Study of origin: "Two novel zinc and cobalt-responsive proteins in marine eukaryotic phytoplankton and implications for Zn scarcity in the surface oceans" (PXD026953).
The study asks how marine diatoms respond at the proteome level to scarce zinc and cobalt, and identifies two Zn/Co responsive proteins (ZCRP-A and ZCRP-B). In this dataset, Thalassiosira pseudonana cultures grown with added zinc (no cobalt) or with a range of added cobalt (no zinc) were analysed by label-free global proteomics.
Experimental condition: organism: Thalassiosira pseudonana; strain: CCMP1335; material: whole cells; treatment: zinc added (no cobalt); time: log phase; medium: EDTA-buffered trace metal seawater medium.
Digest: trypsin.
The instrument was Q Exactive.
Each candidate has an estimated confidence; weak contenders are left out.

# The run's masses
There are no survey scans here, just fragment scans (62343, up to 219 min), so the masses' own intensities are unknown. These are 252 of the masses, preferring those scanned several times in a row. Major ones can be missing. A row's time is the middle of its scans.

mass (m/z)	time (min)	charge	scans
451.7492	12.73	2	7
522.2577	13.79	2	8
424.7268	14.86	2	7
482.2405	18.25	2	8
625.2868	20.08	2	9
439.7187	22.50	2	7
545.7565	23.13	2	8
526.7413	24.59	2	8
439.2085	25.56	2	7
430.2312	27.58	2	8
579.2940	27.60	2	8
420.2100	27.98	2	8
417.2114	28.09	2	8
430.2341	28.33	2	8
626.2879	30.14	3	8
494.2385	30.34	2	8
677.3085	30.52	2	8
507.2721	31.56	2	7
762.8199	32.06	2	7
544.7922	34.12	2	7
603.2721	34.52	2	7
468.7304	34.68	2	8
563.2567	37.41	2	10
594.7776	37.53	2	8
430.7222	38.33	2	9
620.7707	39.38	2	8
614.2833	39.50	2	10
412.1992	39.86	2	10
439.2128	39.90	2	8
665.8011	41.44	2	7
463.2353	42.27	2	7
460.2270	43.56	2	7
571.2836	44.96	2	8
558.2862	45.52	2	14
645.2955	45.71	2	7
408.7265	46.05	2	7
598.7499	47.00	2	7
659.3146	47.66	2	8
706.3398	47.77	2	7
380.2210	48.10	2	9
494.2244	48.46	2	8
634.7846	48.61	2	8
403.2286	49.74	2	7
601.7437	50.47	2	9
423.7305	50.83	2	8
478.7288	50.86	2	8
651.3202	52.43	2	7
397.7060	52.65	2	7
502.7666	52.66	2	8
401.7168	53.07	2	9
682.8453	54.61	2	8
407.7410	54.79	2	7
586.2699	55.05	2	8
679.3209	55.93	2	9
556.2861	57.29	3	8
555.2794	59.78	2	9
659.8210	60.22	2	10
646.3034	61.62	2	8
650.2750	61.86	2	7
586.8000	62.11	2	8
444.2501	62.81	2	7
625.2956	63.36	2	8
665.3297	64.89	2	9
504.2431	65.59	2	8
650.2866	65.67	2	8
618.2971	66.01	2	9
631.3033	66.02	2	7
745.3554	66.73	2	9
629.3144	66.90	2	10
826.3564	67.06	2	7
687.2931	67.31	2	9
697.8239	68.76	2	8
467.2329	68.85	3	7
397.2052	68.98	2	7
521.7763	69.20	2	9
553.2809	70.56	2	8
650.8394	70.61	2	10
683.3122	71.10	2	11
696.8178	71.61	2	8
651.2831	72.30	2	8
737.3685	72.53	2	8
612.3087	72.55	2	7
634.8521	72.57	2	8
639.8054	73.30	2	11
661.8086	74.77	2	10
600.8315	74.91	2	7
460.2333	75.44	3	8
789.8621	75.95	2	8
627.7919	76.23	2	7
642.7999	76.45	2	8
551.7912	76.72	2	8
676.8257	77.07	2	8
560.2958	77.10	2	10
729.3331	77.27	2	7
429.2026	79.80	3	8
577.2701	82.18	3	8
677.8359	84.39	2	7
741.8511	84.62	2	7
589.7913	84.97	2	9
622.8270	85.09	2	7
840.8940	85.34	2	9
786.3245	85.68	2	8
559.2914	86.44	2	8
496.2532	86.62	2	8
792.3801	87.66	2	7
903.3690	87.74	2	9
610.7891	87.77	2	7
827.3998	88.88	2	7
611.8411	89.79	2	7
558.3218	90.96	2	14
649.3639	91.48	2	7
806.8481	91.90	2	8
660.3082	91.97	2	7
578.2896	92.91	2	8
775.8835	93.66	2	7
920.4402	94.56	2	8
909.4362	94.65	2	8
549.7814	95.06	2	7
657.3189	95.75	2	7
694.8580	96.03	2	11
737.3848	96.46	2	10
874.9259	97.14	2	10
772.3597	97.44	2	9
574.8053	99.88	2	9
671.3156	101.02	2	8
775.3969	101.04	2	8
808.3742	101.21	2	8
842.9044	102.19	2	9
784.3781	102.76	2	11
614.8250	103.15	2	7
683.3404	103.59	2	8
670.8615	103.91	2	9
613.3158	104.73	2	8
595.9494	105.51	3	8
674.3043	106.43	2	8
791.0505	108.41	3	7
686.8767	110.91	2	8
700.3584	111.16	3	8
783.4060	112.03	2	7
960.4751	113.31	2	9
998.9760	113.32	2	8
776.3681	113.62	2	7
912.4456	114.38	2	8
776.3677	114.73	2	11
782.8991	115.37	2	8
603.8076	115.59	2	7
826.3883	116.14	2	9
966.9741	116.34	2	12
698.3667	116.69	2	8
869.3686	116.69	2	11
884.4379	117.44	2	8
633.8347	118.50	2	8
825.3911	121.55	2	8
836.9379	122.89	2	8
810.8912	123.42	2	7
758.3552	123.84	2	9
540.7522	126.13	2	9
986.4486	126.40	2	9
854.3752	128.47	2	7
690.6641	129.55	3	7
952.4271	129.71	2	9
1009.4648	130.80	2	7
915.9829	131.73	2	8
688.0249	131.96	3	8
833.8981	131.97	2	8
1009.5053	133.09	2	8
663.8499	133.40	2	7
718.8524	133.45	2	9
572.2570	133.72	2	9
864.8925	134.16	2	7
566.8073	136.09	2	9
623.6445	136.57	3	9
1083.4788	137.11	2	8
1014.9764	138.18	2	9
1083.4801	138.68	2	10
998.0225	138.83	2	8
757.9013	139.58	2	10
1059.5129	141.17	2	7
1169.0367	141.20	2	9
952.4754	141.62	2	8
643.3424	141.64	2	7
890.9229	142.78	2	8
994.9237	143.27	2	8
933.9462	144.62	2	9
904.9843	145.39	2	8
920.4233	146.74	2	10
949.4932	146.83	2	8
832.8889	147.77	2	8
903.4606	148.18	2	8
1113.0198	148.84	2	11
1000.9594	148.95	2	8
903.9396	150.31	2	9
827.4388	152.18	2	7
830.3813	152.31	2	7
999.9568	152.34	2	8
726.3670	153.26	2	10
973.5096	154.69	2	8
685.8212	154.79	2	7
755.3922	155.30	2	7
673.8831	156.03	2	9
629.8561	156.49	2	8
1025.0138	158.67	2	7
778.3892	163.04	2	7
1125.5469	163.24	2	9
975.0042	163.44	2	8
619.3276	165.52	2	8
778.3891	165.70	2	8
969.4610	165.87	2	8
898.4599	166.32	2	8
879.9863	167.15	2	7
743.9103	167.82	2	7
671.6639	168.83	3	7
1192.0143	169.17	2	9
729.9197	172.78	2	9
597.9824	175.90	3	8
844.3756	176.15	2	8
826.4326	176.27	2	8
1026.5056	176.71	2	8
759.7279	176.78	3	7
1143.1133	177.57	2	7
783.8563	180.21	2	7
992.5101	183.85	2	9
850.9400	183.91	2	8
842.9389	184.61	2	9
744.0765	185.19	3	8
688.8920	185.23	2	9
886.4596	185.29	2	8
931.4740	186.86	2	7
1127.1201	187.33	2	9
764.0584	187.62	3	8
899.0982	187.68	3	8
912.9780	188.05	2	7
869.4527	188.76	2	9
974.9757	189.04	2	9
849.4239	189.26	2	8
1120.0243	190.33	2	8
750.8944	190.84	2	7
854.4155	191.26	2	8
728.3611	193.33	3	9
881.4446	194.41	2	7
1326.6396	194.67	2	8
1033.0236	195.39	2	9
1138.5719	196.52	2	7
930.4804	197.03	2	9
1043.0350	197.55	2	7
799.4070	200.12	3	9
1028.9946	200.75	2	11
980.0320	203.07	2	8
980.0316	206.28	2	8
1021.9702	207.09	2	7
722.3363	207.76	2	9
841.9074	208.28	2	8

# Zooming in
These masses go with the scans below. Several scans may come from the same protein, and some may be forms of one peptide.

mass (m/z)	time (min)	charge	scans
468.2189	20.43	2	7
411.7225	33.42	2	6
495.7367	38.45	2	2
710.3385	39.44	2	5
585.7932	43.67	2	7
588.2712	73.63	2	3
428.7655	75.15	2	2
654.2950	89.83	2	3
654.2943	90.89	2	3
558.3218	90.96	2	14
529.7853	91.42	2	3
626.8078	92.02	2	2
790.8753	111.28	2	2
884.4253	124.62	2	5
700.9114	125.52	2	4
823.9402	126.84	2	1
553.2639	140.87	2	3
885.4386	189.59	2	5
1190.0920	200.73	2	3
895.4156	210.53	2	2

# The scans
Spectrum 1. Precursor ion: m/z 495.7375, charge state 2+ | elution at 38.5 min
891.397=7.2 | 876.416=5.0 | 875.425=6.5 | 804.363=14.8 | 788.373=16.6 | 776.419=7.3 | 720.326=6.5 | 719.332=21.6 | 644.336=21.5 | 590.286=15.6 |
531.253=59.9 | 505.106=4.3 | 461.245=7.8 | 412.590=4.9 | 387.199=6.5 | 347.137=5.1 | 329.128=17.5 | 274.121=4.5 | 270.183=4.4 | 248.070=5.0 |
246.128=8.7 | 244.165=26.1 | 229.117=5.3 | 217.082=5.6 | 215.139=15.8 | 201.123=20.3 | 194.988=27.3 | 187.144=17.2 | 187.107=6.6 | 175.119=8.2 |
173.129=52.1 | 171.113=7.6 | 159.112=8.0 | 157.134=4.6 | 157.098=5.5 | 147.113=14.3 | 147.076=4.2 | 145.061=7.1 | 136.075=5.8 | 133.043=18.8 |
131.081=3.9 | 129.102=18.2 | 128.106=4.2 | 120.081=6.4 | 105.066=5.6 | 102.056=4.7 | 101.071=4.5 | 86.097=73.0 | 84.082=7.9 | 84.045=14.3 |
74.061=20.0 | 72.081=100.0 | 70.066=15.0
Candidate: VSC(cam)LGSPDR (99%)
Protein: H(+)-transporting two-sector ATPase (VAT2, B8CBV3, Thalassiosira pseudonana)
Identified fragments:
891.397=7.2 = y(8) | 876.416=5.0 = none | 875.425=6.5 = none | 804.363=14.8 = y(7) | 788.373=16.6 = none | 776.419=7.3 = none | 720.326=6.5 = none | 719.332=21.6 = none | 644.336=21.5 = y(6) | 590.286=15.6 = none |
531.253=59.9 = y(5) | 505.106=4.3 = none | 461.245=7.8 = none | 412.590=4.9 = none | 387.199=6.5 = y(3) | 347.137=5.1 = b(3) | 329.128=17.5 = b(3)-H2O | 274.121=4.5 = C(cam)L internal | 270.183=4.4 = none | 248.070=5.0 = SC(cam) internal |
246.128=8.7 = C(cam)L-CO internal | 244.165=26.1 = none | 229.117=5.3 = none | 217.082=5.6 = none | 215.139=15.8 = none | 201.123=20.3 = none | 194.988=27.3 = none | 187.144=17.2 = none | 187.107=6.6 = b(2) | 175.119=8.2 = y(1) |
173.129=52.1 = none | 171.113=7.6 = LG internal | 159.112=8.0 = a(2) | 157.134=4.6 = none | 157.098=5.5 = none | 147.113=14.3 = none | 147.076=4.2 = none | 145.061=7.1 = GS internal | 136.075=5.8 = none | 133.043=18.8 = Imm-C(cam) |
131.081=3.9 = none | 129.102=18.2 = none | 128.106=4.2 = none | 120.081=6.4 = none | 105.066=5.6 = none | 102.056=4.7 = none | 101.071=4.5 = none | 86.097=73.0 = Imm-L/I | 84.082=7.9 = none | 84.045=14.3 = none |
74.061=20.0 = none | 72.081=100.0 = Imm-V | 70.066=15.0 = Imm-P

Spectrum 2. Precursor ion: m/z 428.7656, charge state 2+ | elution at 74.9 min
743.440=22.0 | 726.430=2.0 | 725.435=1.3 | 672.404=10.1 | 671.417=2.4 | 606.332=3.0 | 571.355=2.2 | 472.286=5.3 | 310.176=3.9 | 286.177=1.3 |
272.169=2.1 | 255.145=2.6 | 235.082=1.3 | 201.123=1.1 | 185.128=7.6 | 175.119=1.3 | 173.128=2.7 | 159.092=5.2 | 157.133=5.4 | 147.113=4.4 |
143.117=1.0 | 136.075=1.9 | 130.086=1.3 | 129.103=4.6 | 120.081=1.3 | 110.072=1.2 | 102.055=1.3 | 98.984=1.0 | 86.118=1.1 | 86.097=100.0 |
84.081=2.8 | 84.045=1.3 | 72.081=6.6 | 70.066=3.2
Candidate: not identified

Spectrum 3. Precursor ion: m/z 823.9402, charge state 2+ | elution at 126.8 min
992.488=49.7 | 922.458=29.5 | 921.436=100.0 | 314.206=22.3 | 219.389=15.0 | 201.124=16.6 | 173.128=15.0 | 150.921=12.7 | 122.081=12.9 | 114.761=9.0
Candidate: TVLVELAPEYGQTAR (90%)
Protein: Uncharacterized protein (THAPSDRAFT_2362, B8BU53, Thalassiosira pseudonana)
Identified fragments:
992.488=49.7 = y(9) | 922.458=29.5 = none | 921.436=100.0 = y(8) | 314.206=22.3 = b(3) | 219.389=15.0 = none | 201.124=16.6 = b(2) | 173.128=15.0 = a(2) | 150.921=12.7 = none | 122.081=12.9 = none | 114.761=9.0 = none

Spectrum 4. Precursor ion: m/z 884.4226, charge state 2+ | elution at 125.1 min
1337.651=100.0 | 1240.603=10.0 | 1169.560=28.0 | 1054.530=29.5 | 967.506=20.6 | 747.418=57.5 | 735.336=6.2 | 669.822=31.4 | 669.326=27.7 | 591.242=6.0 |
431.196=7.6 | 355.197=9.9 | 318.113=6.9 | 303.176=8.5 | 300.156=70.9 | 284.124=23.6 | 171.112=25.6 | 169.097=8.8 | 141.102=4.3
Candidate: LGEMPADSGYPAYLGAR (99%)
Protein: H(+)-transporting two-sector ATPase (VAT2, B8CBV3, Thalassiosira pseudonana)
Identified fragments:
1337.651=100.0 = y(13) | 1240.603=10.0 = y(12) | 1169.560=28.0 = y(11) | 1054.530=29.5 = y(10) | 967.506=20.6 = y(9) | 747.418=57.5 = y(7) | 735.336=6.2 = none | 669.822=31.4 = y(13) 2+ isotope | 669.326=27.7 = y(13) 2+ | 591.242=6.0 = PADSGY internal |
431.196=7.6 = b(4) | 355.197=9.9 = none | 318.113=6.9 = GEM internal | 303.176=8.5 = y(3) | 300.156=70.9 = b(3) | 284.124=23.6 = PAD internal | 171.112=25.6 = b(2) | 169.097=8.8 = PA internal | 141.102=4.3 = PA-CO internal

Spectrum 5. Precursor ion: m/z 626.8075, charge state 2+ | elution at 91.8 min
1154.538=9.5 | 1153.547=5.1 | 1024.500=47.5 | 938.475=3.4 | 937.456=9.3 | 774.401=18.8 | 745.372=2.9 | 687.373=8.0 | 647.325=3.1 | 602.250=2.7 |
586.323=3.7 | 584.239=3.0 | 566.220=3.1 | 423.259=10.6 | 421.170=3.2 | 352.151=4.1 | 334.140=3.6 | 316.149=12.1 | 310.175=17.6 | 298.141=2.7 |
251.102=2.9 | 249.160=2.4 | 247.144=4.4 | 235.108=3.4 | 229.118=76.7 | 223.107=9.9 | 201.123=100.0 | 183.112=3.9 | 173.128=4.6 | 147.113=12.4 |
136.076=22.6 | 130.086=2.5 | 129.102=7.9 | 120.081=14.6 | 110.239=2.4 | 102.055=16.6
Candidate: VESYSTYIYK (99%)
Protein: Histone H2B (THAPSDRAFT_27352, B8BX20, Thalassiosira pseudonana)
Identified fragments:
1154.538=9.5 = none | 1153.547=5.1 = y(9) | 1024.500=47.5 = y(8) | 938.475=3.4 = none | 937.456=9.3 = y(7) | 774.401=18.8 = y(6) | 745.372=2.9 = none | 687.373=8.0 = y(5) | 647.325=3.1 = none | 602.250=2.7 = none |
586.323=3.7 = y(4) | 584.239=3.0 = none | 566.220=3.1 = none | 423.259=10.6 = y(3) | 421.170=3.2 = none | 352.151=4.1 = YST internal | 334.140=3.6 = YST-H2O internal | 316.149=12.1 = b(3) | 310.175=17.6 = y(2) | 298.141=2.7 = b(3)-H2O |
251.102=2.9 = SY internal | 249.160=2.4 = none | 247.144=4.4 = none | 235.108=3.4 = none | 229.118=76.7 = b(2) | 223.107=9.9 = SY-CO internal | 201.123=100.0 = a(2) | 183.112=3.9 = none | 173.128=4.6 = none | 147.113=12.4 = y(1) |
136.076=22.6 = Imm-Y | 130.086=2.5 = y(1)-NH3 | 129.102=7.9 = y(1)-H2O | 120.081=14.6 = none | 110.239=2.4 = none | 102.055=16.6 = Imm-E

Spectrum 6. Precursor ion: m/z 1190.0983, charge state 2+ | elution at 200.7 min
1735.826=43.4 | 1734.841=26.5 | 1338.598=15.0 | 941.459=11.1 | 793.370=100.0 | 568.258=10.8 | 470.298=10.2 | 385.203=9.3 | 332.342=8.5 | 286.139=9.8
Candidate: VIDGLFPSVLGGTC(cam)AVPGAFGC(cam)GK (90%)
Protein: H(+)-transporting two-sector ATPase (VAT2, B8CBV3, Thalassiosira pseudonana)
Identified fragments:
1735.826=43.4 = none | 1734.841=26.5 = y(18) | 1338.598=15.0 = y(14) | 941.459=11.1 = y(19) 2+ | 793.370=100.0 = y(8) | 568.258=10.8 = y(5) | 470.298=10.2 = none | 385.203=9.3 = none | 332.342=8.5 = none | 286.139=9.8 = IDG internal

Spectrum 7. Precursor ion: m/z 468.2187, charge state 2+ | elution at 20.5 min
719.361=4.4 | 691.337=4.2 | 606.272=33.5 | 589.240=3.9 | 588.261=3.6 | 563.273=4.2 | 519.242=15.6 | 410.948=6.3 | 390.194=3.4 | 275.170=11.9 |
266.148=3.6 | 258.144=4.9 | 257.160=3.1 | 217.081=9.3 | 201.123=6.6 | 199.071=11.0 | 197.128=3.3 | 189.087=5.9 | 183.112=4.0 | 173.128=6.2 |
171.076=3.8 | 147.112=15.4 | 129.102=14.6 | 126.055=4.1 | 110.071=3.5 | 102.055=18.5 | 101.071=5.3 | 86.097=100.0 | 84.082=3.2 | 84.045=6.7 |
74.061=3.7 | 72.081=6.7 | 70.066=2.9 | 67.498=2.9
Candidate: ESLSEDQK (99%)
Protein: H(+)-transporting two-sector ATPase (VAT2, B8CBV3, Thalassiosira pseudonana)
Identified fragments:
719.361=4.4 = y(6) | 691.337=4.2 = none | 606.272=33.5 = y(5) | 589.240=3.9 = y(5)-NH3 | 588.261=3.6 = y(5)-H2O | 563.273=4.2 = none | 519.242=15.6 = y(4) | 410.948=6.3 = none | 390.194=3.4 = y(3) | 275.170=11.9 = y(2) |
266.148=3.6 = none | 258.144=4.9 = y(2)-NH3 | 257.160=3.1 = y(2)-H2O | 217.081=9.3 = b(2) | 201.123=6.6 = SL internal | 199.071=11.0 = b(2)-H2O | 197.128=3.3 = none | 189.087=5.9 = a(2) | 183.112=4.0 = SL-H2O internal | 173.128=6.2 = SL-CO internal |
171.076=3.8 = none | 147.112=15.4 = y(1) | 129.102=14.6 = y(1)-H2O | 126.055=4.1 = none | 110.071=3.5 = none | 102.055=18.5 = a(1) | 101.071=5.3 = Imm-Q | 86.097=100.0 = Imm-L/I | 84.082=3.2 = Imm-K-NH3 | 84.045=6.7 = Imm-E-H2O |
74.061=3.7 = none | 72.081=6.7 = none | 70.066=2.9 = none | 67.498=2.9 = none

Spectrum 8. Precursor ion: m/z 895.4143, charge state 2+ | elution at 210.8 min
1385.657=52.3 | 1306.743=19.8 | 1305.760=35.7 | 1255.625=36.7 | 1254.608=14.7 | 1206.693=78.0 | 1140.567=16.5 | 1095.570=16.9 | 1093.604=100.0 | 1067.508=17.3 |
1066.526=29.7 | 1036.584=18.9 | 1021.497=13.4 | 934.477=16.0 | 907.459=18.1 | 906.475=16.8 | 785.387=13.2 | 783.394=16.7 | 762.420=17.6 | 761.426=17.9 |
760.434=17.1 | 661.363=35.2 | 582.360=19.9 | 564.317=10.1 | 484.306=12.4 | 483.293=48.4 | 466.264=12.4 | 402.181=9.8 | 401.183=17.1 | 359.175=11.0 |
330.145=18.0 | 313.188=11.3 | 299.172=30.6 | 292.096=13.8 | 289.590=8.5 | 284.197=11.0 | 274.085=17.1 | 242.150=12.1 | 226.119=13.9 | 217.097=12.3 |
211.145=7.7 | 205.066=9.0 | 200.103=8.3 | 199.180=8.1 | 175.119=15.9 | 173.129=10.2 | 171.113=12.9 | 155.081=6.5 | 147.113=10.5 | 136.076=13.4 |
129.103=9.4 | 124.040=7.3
Candidate: GM(ox)SIMNSFINDIFER (99%)
Protein: Histone H2B (THAPSDRAFT_27352, B8BX20, Thalassiosira pseudonana)
Identified fragments:
1385.657=52.3 = y(11) | 1306.743=19.8 = none | 1305.760=35.7 = none | 1255.625=36.7 = none | 1254.608=14.7 = y(10) | 1206.693=78.0 = none | 1140.567=16.5 = y(9) | 1095.570=16.9 = none | 1093.604=100.0 = none | 1067.508=17.3 = none |
1066.526=29.7 = none | 1036.584=18.9 = none | 1021.497=13.4 = none | 934.477=16.0 = none | 907.459=18.1 = none | 906.475=16.8 = y(7) | 785.387=13.2 = none | 783.394=16.7 = none | 762.420=17.6 = none | 761.426=17.9 = none |
760.434=17.1 = none | 661.363=35.2 = none | 582.360=19.9 = none | 564.317=10.1 = y(4) | 484.306=12.4 = none | 483.293=48.4 = none | 466.264=12.4 = none | 402.181=9.8 = none | 401.183=17.1 = none | 359.175=11.0 = none |
330.145=18.0 = none | 313.188=11.3 = none | 299.172=30.6 = none | 292.096=13.8 = b(3) | 289.590=8.5 = none | 284.197=11.0 = none | 274.085=17.1 = b(3)-H2O | 242.150=12.1 = none | 226.119=13.9 = none | 217.097=12.3 = none |
211.145=7.7 = none | 205.066=9.0 = b(2) | 200.103=8.3 = none | 199.180=8.1 = none | 175.119=15.9 = y(1) | 173.129=10.2 = none | 171.113=12.9 = none | 155.081=6.5 = none | 147.113=10.5 = none | 136.076=13.4 = none |
129.103=9.4 = none | 124.040=7.3 = none

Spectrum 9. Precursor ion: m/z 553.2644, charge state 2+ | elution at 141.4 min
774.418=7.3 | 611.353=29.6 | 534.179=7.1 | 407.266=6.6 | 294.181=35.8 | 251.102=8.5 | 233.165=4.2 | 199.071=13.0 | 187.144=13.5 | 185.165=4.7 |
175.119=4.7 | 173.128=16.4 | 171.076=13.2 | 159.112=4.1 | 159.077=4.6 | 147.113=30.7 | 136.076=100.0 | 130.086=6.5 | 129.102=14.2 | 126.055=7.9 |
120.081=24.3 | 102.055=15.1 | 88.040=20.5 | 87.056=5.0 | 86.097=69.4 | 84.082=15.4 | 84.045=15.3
Candidate: ESDYGFIFK (95%)
Protein: H(+)-transporting two-sector ATPase (VAT2, B8CBV3, Thalassiosira pseudonana)
Identified fragments:
774.418=7.3 = y(6) | 611.353=29.6 = y(5) | 534.179=7.1 = b(5)-H2O | 407.266=6.6 = y(3) | 294.181=35.8 = y(2) | 251.102=8.5 = none | 233.165=4.2 = none | 199.071=13.0 = b(2)-H2O | 187.144=13.5 = none | 185.165=4.7 = none |
175.119=4.7 = none | 173.128=16.4 = none | 171.076=13.2 = none | 159.112=4.1 = none | 159.077=4.6 = none | 147.113=30.7 = y(1) | 136.076=100.0 = Imm-Y | 130.086=6.5 = y(1)-NH3 | 129.102=14.2 = y(1)-H2O | 126.055=7.9 = none |
120.081=24.3 = Imm-F | 102.055=15.1 = a(1) | 88.040=20.5 = Imm-D | 87.056=5.0 = none | 86.097=69.4 = Imm-L/I | 84.082=15.4 = Imm-K-NH3 | 84.045=15.3 = Imm-E-H2O

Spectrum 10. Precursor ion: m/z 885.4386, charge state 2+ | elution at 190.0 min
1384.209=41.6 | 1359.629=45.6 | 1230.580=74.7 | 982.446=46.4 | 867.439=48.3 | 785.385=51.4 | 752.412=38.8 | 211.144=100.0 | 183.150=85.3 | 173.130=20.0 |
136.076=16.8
Candidate: TVPLETFDDYPFLGR (90%)
Protein: Translation elongation factor-1-alpha (THAPSDRAFT_34303, B8C3A0, Thalassiosira pseudonana)
Identified fragments:
1384.209=41.6 = none | 1359.629=45.6 = y(11) | 1230.580=74.7 = y(10) | 982.446=46.4 = none | 867.439=48.3 = y(7) | 785.385=51.4 = y(13) 2+ | 752.412=38.8 = y(6) | 211.144=100.0 = PL internal | 183.150=85.3 = PL-CO internal | 173.130=20.0 = a(2) |
136.076=16.8 = Imm-Y

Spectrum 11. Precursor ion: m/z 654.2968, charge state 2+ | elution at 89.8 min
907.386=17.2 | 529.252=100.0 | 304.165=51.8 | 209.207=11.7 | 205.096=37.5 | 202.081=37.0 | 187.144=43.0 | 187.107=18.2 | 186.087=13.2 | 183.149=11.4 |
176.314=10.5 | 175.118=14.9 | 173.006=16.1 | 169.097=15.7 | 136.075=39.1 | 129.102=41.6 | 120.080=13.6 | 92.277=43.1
Candidate: GFVIC(cam)SDPPC(cam)R (90%)
Protein: Translation elongation factor-1-alpha (THAPSDRAFT_34303, B8C3A0, Thalassiosira pseudonana)
Identified fragments:
907.386=17.2 = none | 529.252=100.0 = y(4) | 304.165=51.8 = b(3) | 209.207=11.7 = none | 205.096=37.5 = b(2) | 202.081=37.0 = none | 187.144=43.0 = none | 187.107=18.2 = none | 186.087=13.2 = none | 183.149=11.4 = none |
176.314=10.5 = none | 175.118=14.9 = y(1) | 173.006=16.1 = none | 169.097=15.7 = none | 136.075=39.1 = none | 129.102=41.6 = none | 120.080=13.6 = Imm-F | 92.277=43.1 = none

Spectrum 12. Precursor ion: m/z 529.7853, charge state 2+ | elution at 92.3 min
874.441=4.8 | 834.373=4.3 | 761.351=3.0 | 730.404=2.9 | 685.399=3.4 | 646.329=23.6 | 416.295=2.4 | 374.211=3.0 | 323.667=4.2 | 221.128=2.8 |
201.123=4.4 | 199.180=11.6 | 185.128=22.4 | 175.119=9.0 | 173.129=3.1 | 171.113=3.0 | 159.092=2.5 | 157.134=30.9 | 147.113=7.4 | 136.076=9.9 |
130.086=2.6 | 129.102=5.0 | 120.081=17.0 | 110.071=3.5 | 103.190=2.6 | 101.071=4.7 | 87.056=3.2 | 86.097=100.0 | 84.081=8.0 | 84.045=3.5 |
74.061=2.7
Candidate: ALLDPNYPR (95%)
Protein: Chalcone isomerase domain-containing protein (THAPSDRAFT_bd937, B8LEL6, Thalassiosira pseudonana)
Identified fragments:
874.441=4.8 = y(7) | 834.373=4.3 = none | 761.351=3.0 = y(6) | 730.404=2.9 = none | 685.399=3.4 = none | 646.329=23.6 = y(5) | 416.295=2.4 = none | 374.211=3.0 = none | 323.667=4.2 = y(5) 2+ | 221.128=2.8 = none |
201.123=4.4 = none | 199.180=11.6 = none | 185.128=22.4 = b(2) | 175.119=9.0 = y(1) | 173.129=3.1 = none | 171.113=3.0 = none | 159.092=2.5 = none | 157.134=30.9 = a(2) | 147.113=7.4 = none | 136.076=9.9 = Imm-Y |
130.086=2.6 = none | 129.102=5.0 = none | 120.081=17.0 = none | 110.071=3.5 = none | 103.190=2.6 = none | 101.071=4.7 = none | 87.056=3.2 = Imm-N | 86.097=100.0 = Imm-L/I | 84.081=8.0 = none | 84.045=3.5 = none |
74.061=2.7 = none

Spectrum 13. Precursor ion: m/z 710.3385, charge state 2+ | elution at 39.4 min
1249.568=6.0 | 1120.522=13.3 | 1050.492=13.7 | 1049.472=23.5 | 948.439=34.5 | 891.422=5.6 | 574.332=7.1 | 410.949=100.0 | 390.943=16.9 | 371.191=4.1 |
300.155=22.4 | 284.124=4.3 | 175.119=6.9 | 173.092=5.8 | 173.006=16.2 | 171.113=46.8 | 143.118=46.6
Candidate: none found

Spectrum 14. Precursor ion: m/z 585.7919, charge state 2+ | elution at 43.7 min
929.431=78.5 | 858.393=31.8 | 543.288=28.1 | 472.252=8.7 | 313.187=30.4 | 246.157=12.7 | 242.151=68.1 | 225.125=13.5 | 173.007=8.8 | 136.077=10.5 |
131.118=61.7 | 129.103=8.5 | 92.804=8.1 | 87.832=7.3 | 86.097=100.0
Candidate: LQAAEDAPEAR (99%)
Protein: Peptidase M16C associated domain-containing protein (THAPSDRAFT_22863, B8C3L2, Thalassiosira pseudonana)
Identified fragments:
929.431=78.5 = y(9) | 858.393=31.8 = y(8) | 543.288=28.1 = y(5) | 472.252=8.7 = y(4) | 313.187=30.4 = b(3) | 246.157=12.7 = y(2) | 242.151=68.1 = b(2) | 225.125=13.5 = b(2)-NH3 | 173.007=8.8 = none | 136.077=10.5 = none |
131.118=61.7 = none | 129.103=8.5 = none | 92.804=8.1 = none | 87.832=7.3 = none | 86.097=100.0 = Imm-L/I

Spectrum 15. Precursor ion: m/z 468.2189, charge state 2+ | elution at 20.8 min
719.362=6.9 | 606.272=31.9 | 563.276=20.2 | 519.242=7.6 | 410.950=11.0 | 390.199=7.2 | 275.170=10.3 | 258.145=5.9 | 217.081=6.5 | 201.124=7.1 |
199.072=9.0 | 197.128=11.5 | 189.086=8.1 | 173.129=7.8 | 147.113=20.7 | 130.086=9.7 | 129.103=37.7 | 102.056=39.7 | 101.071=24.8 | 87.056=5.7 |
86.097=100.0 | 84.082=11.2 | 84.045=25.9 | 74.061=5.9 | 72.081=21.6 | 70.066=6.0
Same precursor as scan 7 and at about the same time. The peaks in common include scan 7's b(2), y(1), y(2), y(3), y(4), y(5) and y(6).
Candidate: ESLSEDQK (99%)
Protein: H(+)-transporting two-sector ATPase (VAT2, B8CBV3, Thalassiosira pseudonana)
Identified fragments:
719.362=6.9 = y(6) | 606.272=31.9 = y(5) | 563.276=20.2 = none | 519.242=7.6 = y(4) | 410.950=11.0 = none | 390.199=7.2 = y(3) | 275.170=10.3 = y(2) | 258.145=5.9 = y(2)-NH3 | 217.081=6.5 = b(2) | 201.124=7.1 = SL internal |
199.072=9.0 = b(2)-H2O | 197.128=11.5 = none | 189.086=8.1 = a(2) | 173.129=7.8 = SL-CO internal | 147.113=20.7 = y(1) | 130.086=9.7 = y(1)-NH3 | 129.103=37.7 = y(1)-H2O | 102.056=39.7 = a(1) | 101.071=24.8 = Imm-Q | 87.056=5.7 = none |
86.097=100.0 = Imm-L/I | 84.082=11.2 = Imm-K-NH3 | 84.045=25.9 = Imm-E-H2O | 74.061=5.9 = none | 72.081=21.6 = none | 70.066=6.0 = none

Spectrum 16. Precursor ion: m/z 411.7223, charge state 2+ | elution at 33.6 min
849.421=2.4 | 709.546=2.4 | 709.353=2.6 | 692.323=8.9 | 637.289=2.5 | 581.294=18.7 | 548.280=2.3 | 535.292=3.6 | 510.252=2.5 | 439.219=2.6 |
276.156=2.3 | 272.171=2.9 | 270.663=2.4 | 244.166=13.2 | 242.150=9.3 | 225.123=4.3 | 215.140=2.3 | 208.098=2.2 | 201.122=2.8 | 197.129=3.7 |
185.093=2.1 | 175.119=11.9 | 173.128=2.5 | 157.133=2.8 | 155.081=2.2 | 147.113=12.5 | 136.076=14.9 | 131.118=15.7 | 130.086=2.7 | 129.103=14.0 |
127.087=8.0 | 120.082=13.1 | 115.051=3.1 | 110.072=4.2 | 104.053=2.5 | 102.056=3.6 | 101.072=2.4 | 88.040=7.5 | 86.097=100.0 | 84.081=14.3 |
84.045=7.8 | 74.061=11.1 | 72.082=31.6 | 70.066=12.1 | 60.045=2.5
Candidate: LQAAYEK (99%)
Protein: Thioredoxin domain-containing protein (THAPSDRAFT_37338, B8CCS4, Thalassiosira pseudonana)
Identified fragments:
849.421=2.4 = none | 709.546=2.4 = none | 709.353=2.6 = y(6) | 692.323=8.9 = y(6)-NH3 | 637.289=2.5 = none | 581.294=18.7 = y(5) | 548.280=2.3 = none | 535.292=3.6 = none | 510.252=2.5 = y(4) | 439.219=2.6 = y(3) |
276.156=2.3 = y(2) | 272.171=2.9 = none | 270.663=2.4 = none | 244.166=13.2 = none | 242.150=9.3 = b(2) | 225.123=4.3 = b(2)-NH3 | 215.140=2.3 = none | 208.098=2.2 = none | 201.122=2.8 = none | 197.129=3.7 = none |
185.093=2.1 = none | 175.119=11.9 = none | 173.128=2.5 = none | 157.133=2.8 = none | 155.081=2.2 = none | 147.113=12.5 = y(1) | 136.076=14.9 = Imm-Y | 131.118=15.7 = none | 130.086=2.7 = y(1)-NH3 | 129.103=14.0 = y(1)-H2O |
127.087=8.0 = none | 120.082=13.1 = none | 115.051=3.1 = none | 110.072=4.2 = none | 104.053=2.5 = none | 102.056=3.6 = Imm-E | 101.072=2.4 = Imm-Q | 88.040=7.5 = none | 86.097=100.0 = Imm-L/I | 84.081=14.3 = Imm-K-NH3 |
84.045=7.8 = Imm-E-H2O | 74.061=11.1 = none | 72.082=31.6 = none | 70.066=12.1 = none | 60.045=2.5 = none

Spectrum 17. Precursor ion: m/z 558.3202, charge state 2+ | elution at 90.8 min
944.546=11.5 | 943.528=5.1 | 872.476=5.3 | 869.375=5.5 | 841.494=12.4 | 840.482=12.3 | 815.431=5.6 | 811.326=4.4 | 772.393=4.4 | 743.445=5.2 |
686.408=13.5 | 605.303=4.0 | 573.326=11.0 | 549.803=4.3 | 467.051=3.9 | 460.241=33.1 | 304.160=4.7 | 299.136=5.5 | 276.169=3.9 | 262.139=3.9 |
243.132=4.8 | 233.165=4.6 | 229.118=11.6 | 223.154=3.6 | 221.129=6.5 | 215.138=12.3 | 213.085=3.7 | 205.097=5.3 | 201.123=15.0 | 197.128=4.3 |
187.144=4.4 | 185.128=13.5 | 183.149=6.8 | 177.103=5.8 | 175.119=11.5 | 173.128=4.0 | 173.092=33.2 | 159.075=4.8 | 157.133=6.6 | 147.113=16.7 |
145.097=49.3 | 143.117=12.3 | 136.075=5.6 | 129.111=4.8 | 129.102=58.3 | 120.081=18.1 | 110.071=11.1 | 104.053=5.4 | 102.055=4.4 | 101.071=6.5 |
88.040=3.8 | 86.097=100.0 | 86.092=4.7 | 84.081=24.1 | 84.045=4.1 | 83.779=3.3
Candidate: TASGILLPTDK (99%)
Protein: Uncharacterized protein (THAPSDRAFT_29506, B8C9U7, Thalassiosira pseudonana)
Identified fragments:
944.546=11.5 = none | 943.528=5.1 = none | 872.476=5.3 = none | 869.375=5.5 = none | 841.494=12.4 = none | 840.482=12.3 = none | 815.431=5.6 = none | 811.326=4.4 = none | 772.393=4.4 = none | 743.445=5.2 = none |
686.408=13.5 = y(6) | 605.303=4.0 = none | 573.326=11.0 = y(5) | 549.803=4.3 = parent-NH3 2+ | 467.051=3.9 = none | 460.241=33.1 = y(4) | 304.160=4.7 = none | 299.136=5.5 = b(4)-H2O | 276.169=3.9 = none | 262.139=3.9 = y(2) |
243.132=4.8 = none | 233.165=4.6 = none | 229.118=11.6 = none | 223.154=3.6 = none | 221.129=6.5 = none | 215.138=12.3 = none | 213.085=3.7 = none | 205.097=5.3 = none | 201.123=15.0 = none | 197.128=4.3 = none |
187.144=4.4 = none | 185.128=13.5 = none | 183.149=6.8 = none | 177.103=5.8 = none | 175.119=11.5 = none | 173.128=4.0 = none | 173.092=33.2 = b(2) | 159.075=4.8 = AS internal | 157.133=6.6 = none | 147.113=16.7 = y(1) |
145.097=49.3 = a(2) | 143.117=12.3 = none | 136.075=5.6 = none | 129.111=4.8 = none | 129.102=58.3 = y(1)-H2O | 120.081=18.1 = none | 110.071=11.1 = none | 104.053=5.4 = none | 102.055=4.4 = none | 101.071=6.5 = none |
88.040=3.8 = Imm-D | 86.097=100.0 = Imm-L/I | 86.092=4.7 = none | 84.081=24.1 = Imm-K-NH3 | 84.045=4.1 = none | 83.779=3.3 = none

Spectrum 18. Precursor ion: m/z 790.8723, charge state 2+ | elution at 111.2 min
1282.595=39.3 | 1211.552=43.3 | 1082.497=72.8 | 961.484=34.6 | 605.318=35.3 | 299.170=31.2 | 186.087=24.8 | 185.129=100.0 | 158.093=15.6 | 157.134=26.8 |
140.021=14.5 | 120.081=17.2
Candidate: IANAESNFESELEK (90%)
Protein: Thioredoxin domain-containing protein (THAPSDRAFT_37338, B8CCS4, Thalassiosira pseudonana)
Identified fragments:
1282.595=39.3 = y(11) | 1211.552=43.3 = y(10) | 1082.497=72.8 = y(9) | 961.484=34.6 = none | 605.318=35.3 = y(5) | 299.170=31.2 = b(3) | 186.087=24.8 = AN internal | 185.129=100.0 = b(2) | 158.093=15.6 = AN-CO internal | 157.134=26.8 = a(2) |
140.021=14.5 = none | 120.081=17.2 = Imm-F

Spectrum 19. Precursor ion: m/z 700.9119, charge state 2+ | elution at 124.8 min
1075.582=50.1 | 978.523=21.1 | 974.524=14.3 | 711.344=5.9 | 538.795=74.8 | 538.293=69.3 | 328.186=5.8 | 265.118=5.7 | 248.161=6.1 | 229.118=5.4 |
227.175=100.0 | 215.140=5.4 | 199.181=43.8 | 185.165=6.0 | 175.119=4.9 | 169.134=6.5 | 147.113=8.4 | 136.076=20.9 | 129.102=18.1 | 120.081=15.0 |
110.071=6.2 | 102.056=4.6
Candidate: ILVPPNVYGTVTK (90%)
Protein: H(+)-transporting two-sector ATPase (VAT2, B8CBV3, Thalassiosira pseudonana)
Identified fragments:
1075.582=50.1 = y(10) | 978.523=21.1 = y(9) | 974.524=14.3 = none | 711.344=5.9 = none | 538.795=74.8 = y(10) 2+ isotope | 538.293=69.3 = y(10) 2+ | 328.186=5.8 = none | 265.118=5.7 = none | 248.161=6.1 = y(2) | 229.118=5.4 = none |
227.175=100.0 = b(2) | 215.140=5.4 = none | 199.181=43.8 = a(2) | 185.165=6.0 = none | 175.119=4.9 = none | 169.134=6.5 = none | 147.113=8.4 = y(1) | 136.076=20.9 = Imm-Y | 129.102=18.1 = y(1)-H2O | 120.081=15.0 = none |
110.071=6.2 = none | 102.056=4.6 = none

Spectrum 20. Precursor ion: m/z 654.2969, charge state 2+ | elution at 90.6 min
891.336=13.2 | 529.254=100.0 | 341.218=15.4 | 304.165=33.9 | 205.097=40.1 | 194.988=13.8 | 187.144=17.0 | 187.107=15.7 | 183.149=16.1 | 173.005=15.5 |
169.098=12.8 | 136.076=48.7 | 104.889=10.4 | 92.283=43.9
The same precursor as scan 11. The peaks in common include scan 11's b(2), b(3) and y(4).
Candidate: GFVIC(cam)SDPPC(cam)R (90%)
Protein: Translation elongation factor-1-alpha (THAPSDRAFT_34303, B8C3A0, Thalassiosira pseudonana)
Identified fragments:
891.336=13.2 = y(7) | 529.254=100.0 = y(4) | 341.218=15.4 = none | 304.165=33.9 = b(3) | 205.097=40.1 = b(2) | 194.988=13.8 = none | 187.144=17.0 = none | 187.107=15.7 = none | 183.149=16.1 = none | 173.005=15.5 = none |
169.098=12.8 = none | 136.076=48.7 = none | 104.889=10.4 = none | 92.283=43.9 = none

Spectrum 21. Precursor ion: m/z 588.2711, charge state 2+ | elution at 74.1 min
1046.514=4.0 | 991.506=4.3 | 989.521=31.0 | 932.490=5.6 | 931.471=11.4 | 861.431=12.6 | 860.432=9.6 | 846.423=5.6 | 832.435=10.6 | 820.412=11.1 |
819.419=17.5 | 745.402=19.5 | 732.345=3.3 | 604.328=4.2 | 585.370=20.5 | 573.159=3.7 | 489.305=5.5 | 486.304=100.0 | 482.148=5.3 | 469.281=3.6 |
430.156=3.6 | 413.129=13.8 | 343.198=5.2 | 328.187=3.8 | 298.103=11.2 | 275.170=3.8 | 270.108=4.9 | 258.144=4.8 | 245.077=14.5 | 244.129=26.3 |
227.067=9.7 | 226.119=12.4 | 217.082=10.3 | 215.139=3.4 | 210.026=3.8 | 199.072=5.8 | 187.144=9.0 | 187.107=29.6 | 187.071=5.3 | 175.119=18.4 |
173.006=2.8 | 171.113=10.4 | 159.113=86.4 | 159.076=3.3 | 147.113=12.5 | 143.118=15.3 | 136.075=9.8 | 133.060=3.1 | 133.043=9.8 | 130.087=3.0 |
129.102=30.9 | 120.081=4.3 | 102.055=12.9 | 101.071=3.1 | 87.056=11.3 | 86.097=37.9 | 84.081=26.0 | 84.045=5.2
Candidate: EDADC(cam)VPTLR (99%)
Protein: Uncharacterized protein (THAPS_269258, B5YN85, Thalassiosira pseudonana)
Identified fragments:
1046.514=4.0 = none | 991.506=4.3 = none | 989.521=31.0 = none | 932.490=5.6 = none | 931.471=11.4 = y(8) | 861.431=12.6 = none | 860.432=9.6 = y(7) | 846.423=5.6 = none | 832.435=10.6 = none | 820.412=11.1 = none |
819.419=17.5 = none | 745.402=19.5 = y(6) | 732.345=3.3 = none | 604.328=4.2 = none | 585.370=20.5 = y(5) | 573.159=3.7 = b(5)-H2O | 489.305=5.5 = none | 486.304=100.0 = y(4) | 482.148=5.3 = none | 469.281=3.6 = y(4)-NH3 |
430.156=3.6 = none | 413.129=13.8 = b(4)-H2O | 343.198=5.2 = none | 328.187=3.8 = none | 298.103=11.2 = b(3)-H2O | 275.170=3.8 = none | 270.108=4.9 = none | 258.144=4.8 = none | 245.077=14.5 = b(2) | 244.129=26.3 = none |
227.067=9.7 = b(2)-H2O | 226.119=12.4 = none | 217.082=10.3 = a(2) | 215.139=3.4 = none | 210.026=3.8 = none | 199.072=5.8 = none | 187.144=9.0 = none | 187.107=29.6 = none | 187.071=5.3 = none | 175.119=18.4 = y(1) |
173.006=2.8 = none | 171.113=10.4 = none | 159.113=86.4 = none | 159.076=3.3 = none | 147.113=12.5 = none | 143.118=15.3 = none | 136.075=9.8 = none | 133.060=3.1 = none | 133.043=9.8 = Imm-C(cam) | 130.087=3.0 = none |
129.102=30.9 = none | 120.081=4.3 = none | 102.055=12.9 = a(1) | 101.071=3.1 = none | 87.056=11.3 = none | 86.097=37.9 = Imm-L/I | 84.081=26.0 = none | 84.045=5.2 = Imm-E-H2O
Probable second peptide in the scan: SVGLNTDTLQK, charge 2, m/z 588.32; its peaks: y(1) 147.11, b(2) 187.11, b(3) 244.13, y(2) 275.17, y(4) 489.31, y(5) 604.33, y(7) 819.42, y(9) 989.52

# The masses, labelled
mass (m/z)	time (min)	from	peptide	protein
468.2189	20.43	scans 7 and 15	ESLSEDQK	VAT2
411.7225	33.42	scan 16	LQAAYEK	Thioredoxin domain-containing protein (B8CCS4)
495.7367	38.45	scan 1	VSC(cam)LGSPDR	VAT2
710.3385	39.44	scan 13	not assigned	-
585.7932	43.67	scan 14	LQAAEDAPEAR	Peptidase M16C associated domain-containing protein (B8C3L2)
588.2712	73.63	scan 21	EDADC(cam)VPTLR	Uncharacterized protein (B5YN85)
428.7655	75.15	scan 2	not assigned	-
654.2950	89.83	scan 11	GFVIC(cam)SDPPC(cam)R	Translation elongation factor-1-alpha (B8C3A0)
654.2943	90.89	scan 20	GFVIC(cam)SDPPC(cam)R	Translation elongation factor-1-alpha (B8C3A0)
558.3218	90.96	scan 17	TASGILLPTDK	Uncharacterized protein (B8C9U7)
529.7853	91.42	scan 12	ALLDPNYPR	Chalcone isomerase domain-containing protein (B8LEL6)
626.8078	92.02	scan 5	VESYSTYIYK	Histone H2B (B8BX20)
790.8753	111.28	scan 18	IANAESNFESELEK	Thioredoxin domain-containing protein (B8CCS4)
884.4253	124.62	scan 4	LGEMPADSGYPAYLGAR	VAT2
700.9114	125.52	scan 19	ILVPPNVYGTVTK	VAT2
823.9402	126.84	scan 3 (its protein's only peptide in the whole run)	TVLVELAPEYGQTAR	Uncharacterized protein (B8BU53) (rests on one peptide)
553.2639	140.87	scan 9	ESDYGFIFK	VAT2
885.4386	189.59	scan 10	TVPLETFDDYPFLGR	Translation elongation factor-1-alpha (B8C3A0)
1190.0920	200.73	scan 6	VIDGLFPSVLGGTC(cam)AVPGAFGC(cam)GK	VAT2
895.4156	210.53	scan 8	GM(ox)SIMNSFINDIFER	Histone H2B (B8BX20)

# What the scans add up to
- Scans 1, 4, 6, 7, 9, 15 and 19: 6 peptides of H(+)-transporting two-sector ATPase (VAT2, B8CBV3, Thalassiosira pseudonana). These scans cover residues 7-15, 158-170, 232-255, 369-385, 396-404 and 503-510 of its 621 residues.
- Scans 5 and 8: 2 peptides of Histone H2B (THAPSDRAFT_27352, B8BX20, Thalassiosira pseudonana). These scans cover residues 30-39 and 54-68 of its 120 residues.
- Scans 10, 11 and 20: 2 peptides of Translation elongation factor-1-alpha (THAPSDRAFT_34303, B8C3A0, Thalassiosira pseudonana). These scans cover residues 347-357 and 432-446 of its 470 residues.
- Scans 16 and 18: 2 peptides of Thioredoxin domain-containing protein (THAPSDRAFT_37338, B8CCS4, Thalassiosira pseudonana). These scans cover residues 161-181 of its 217 residues.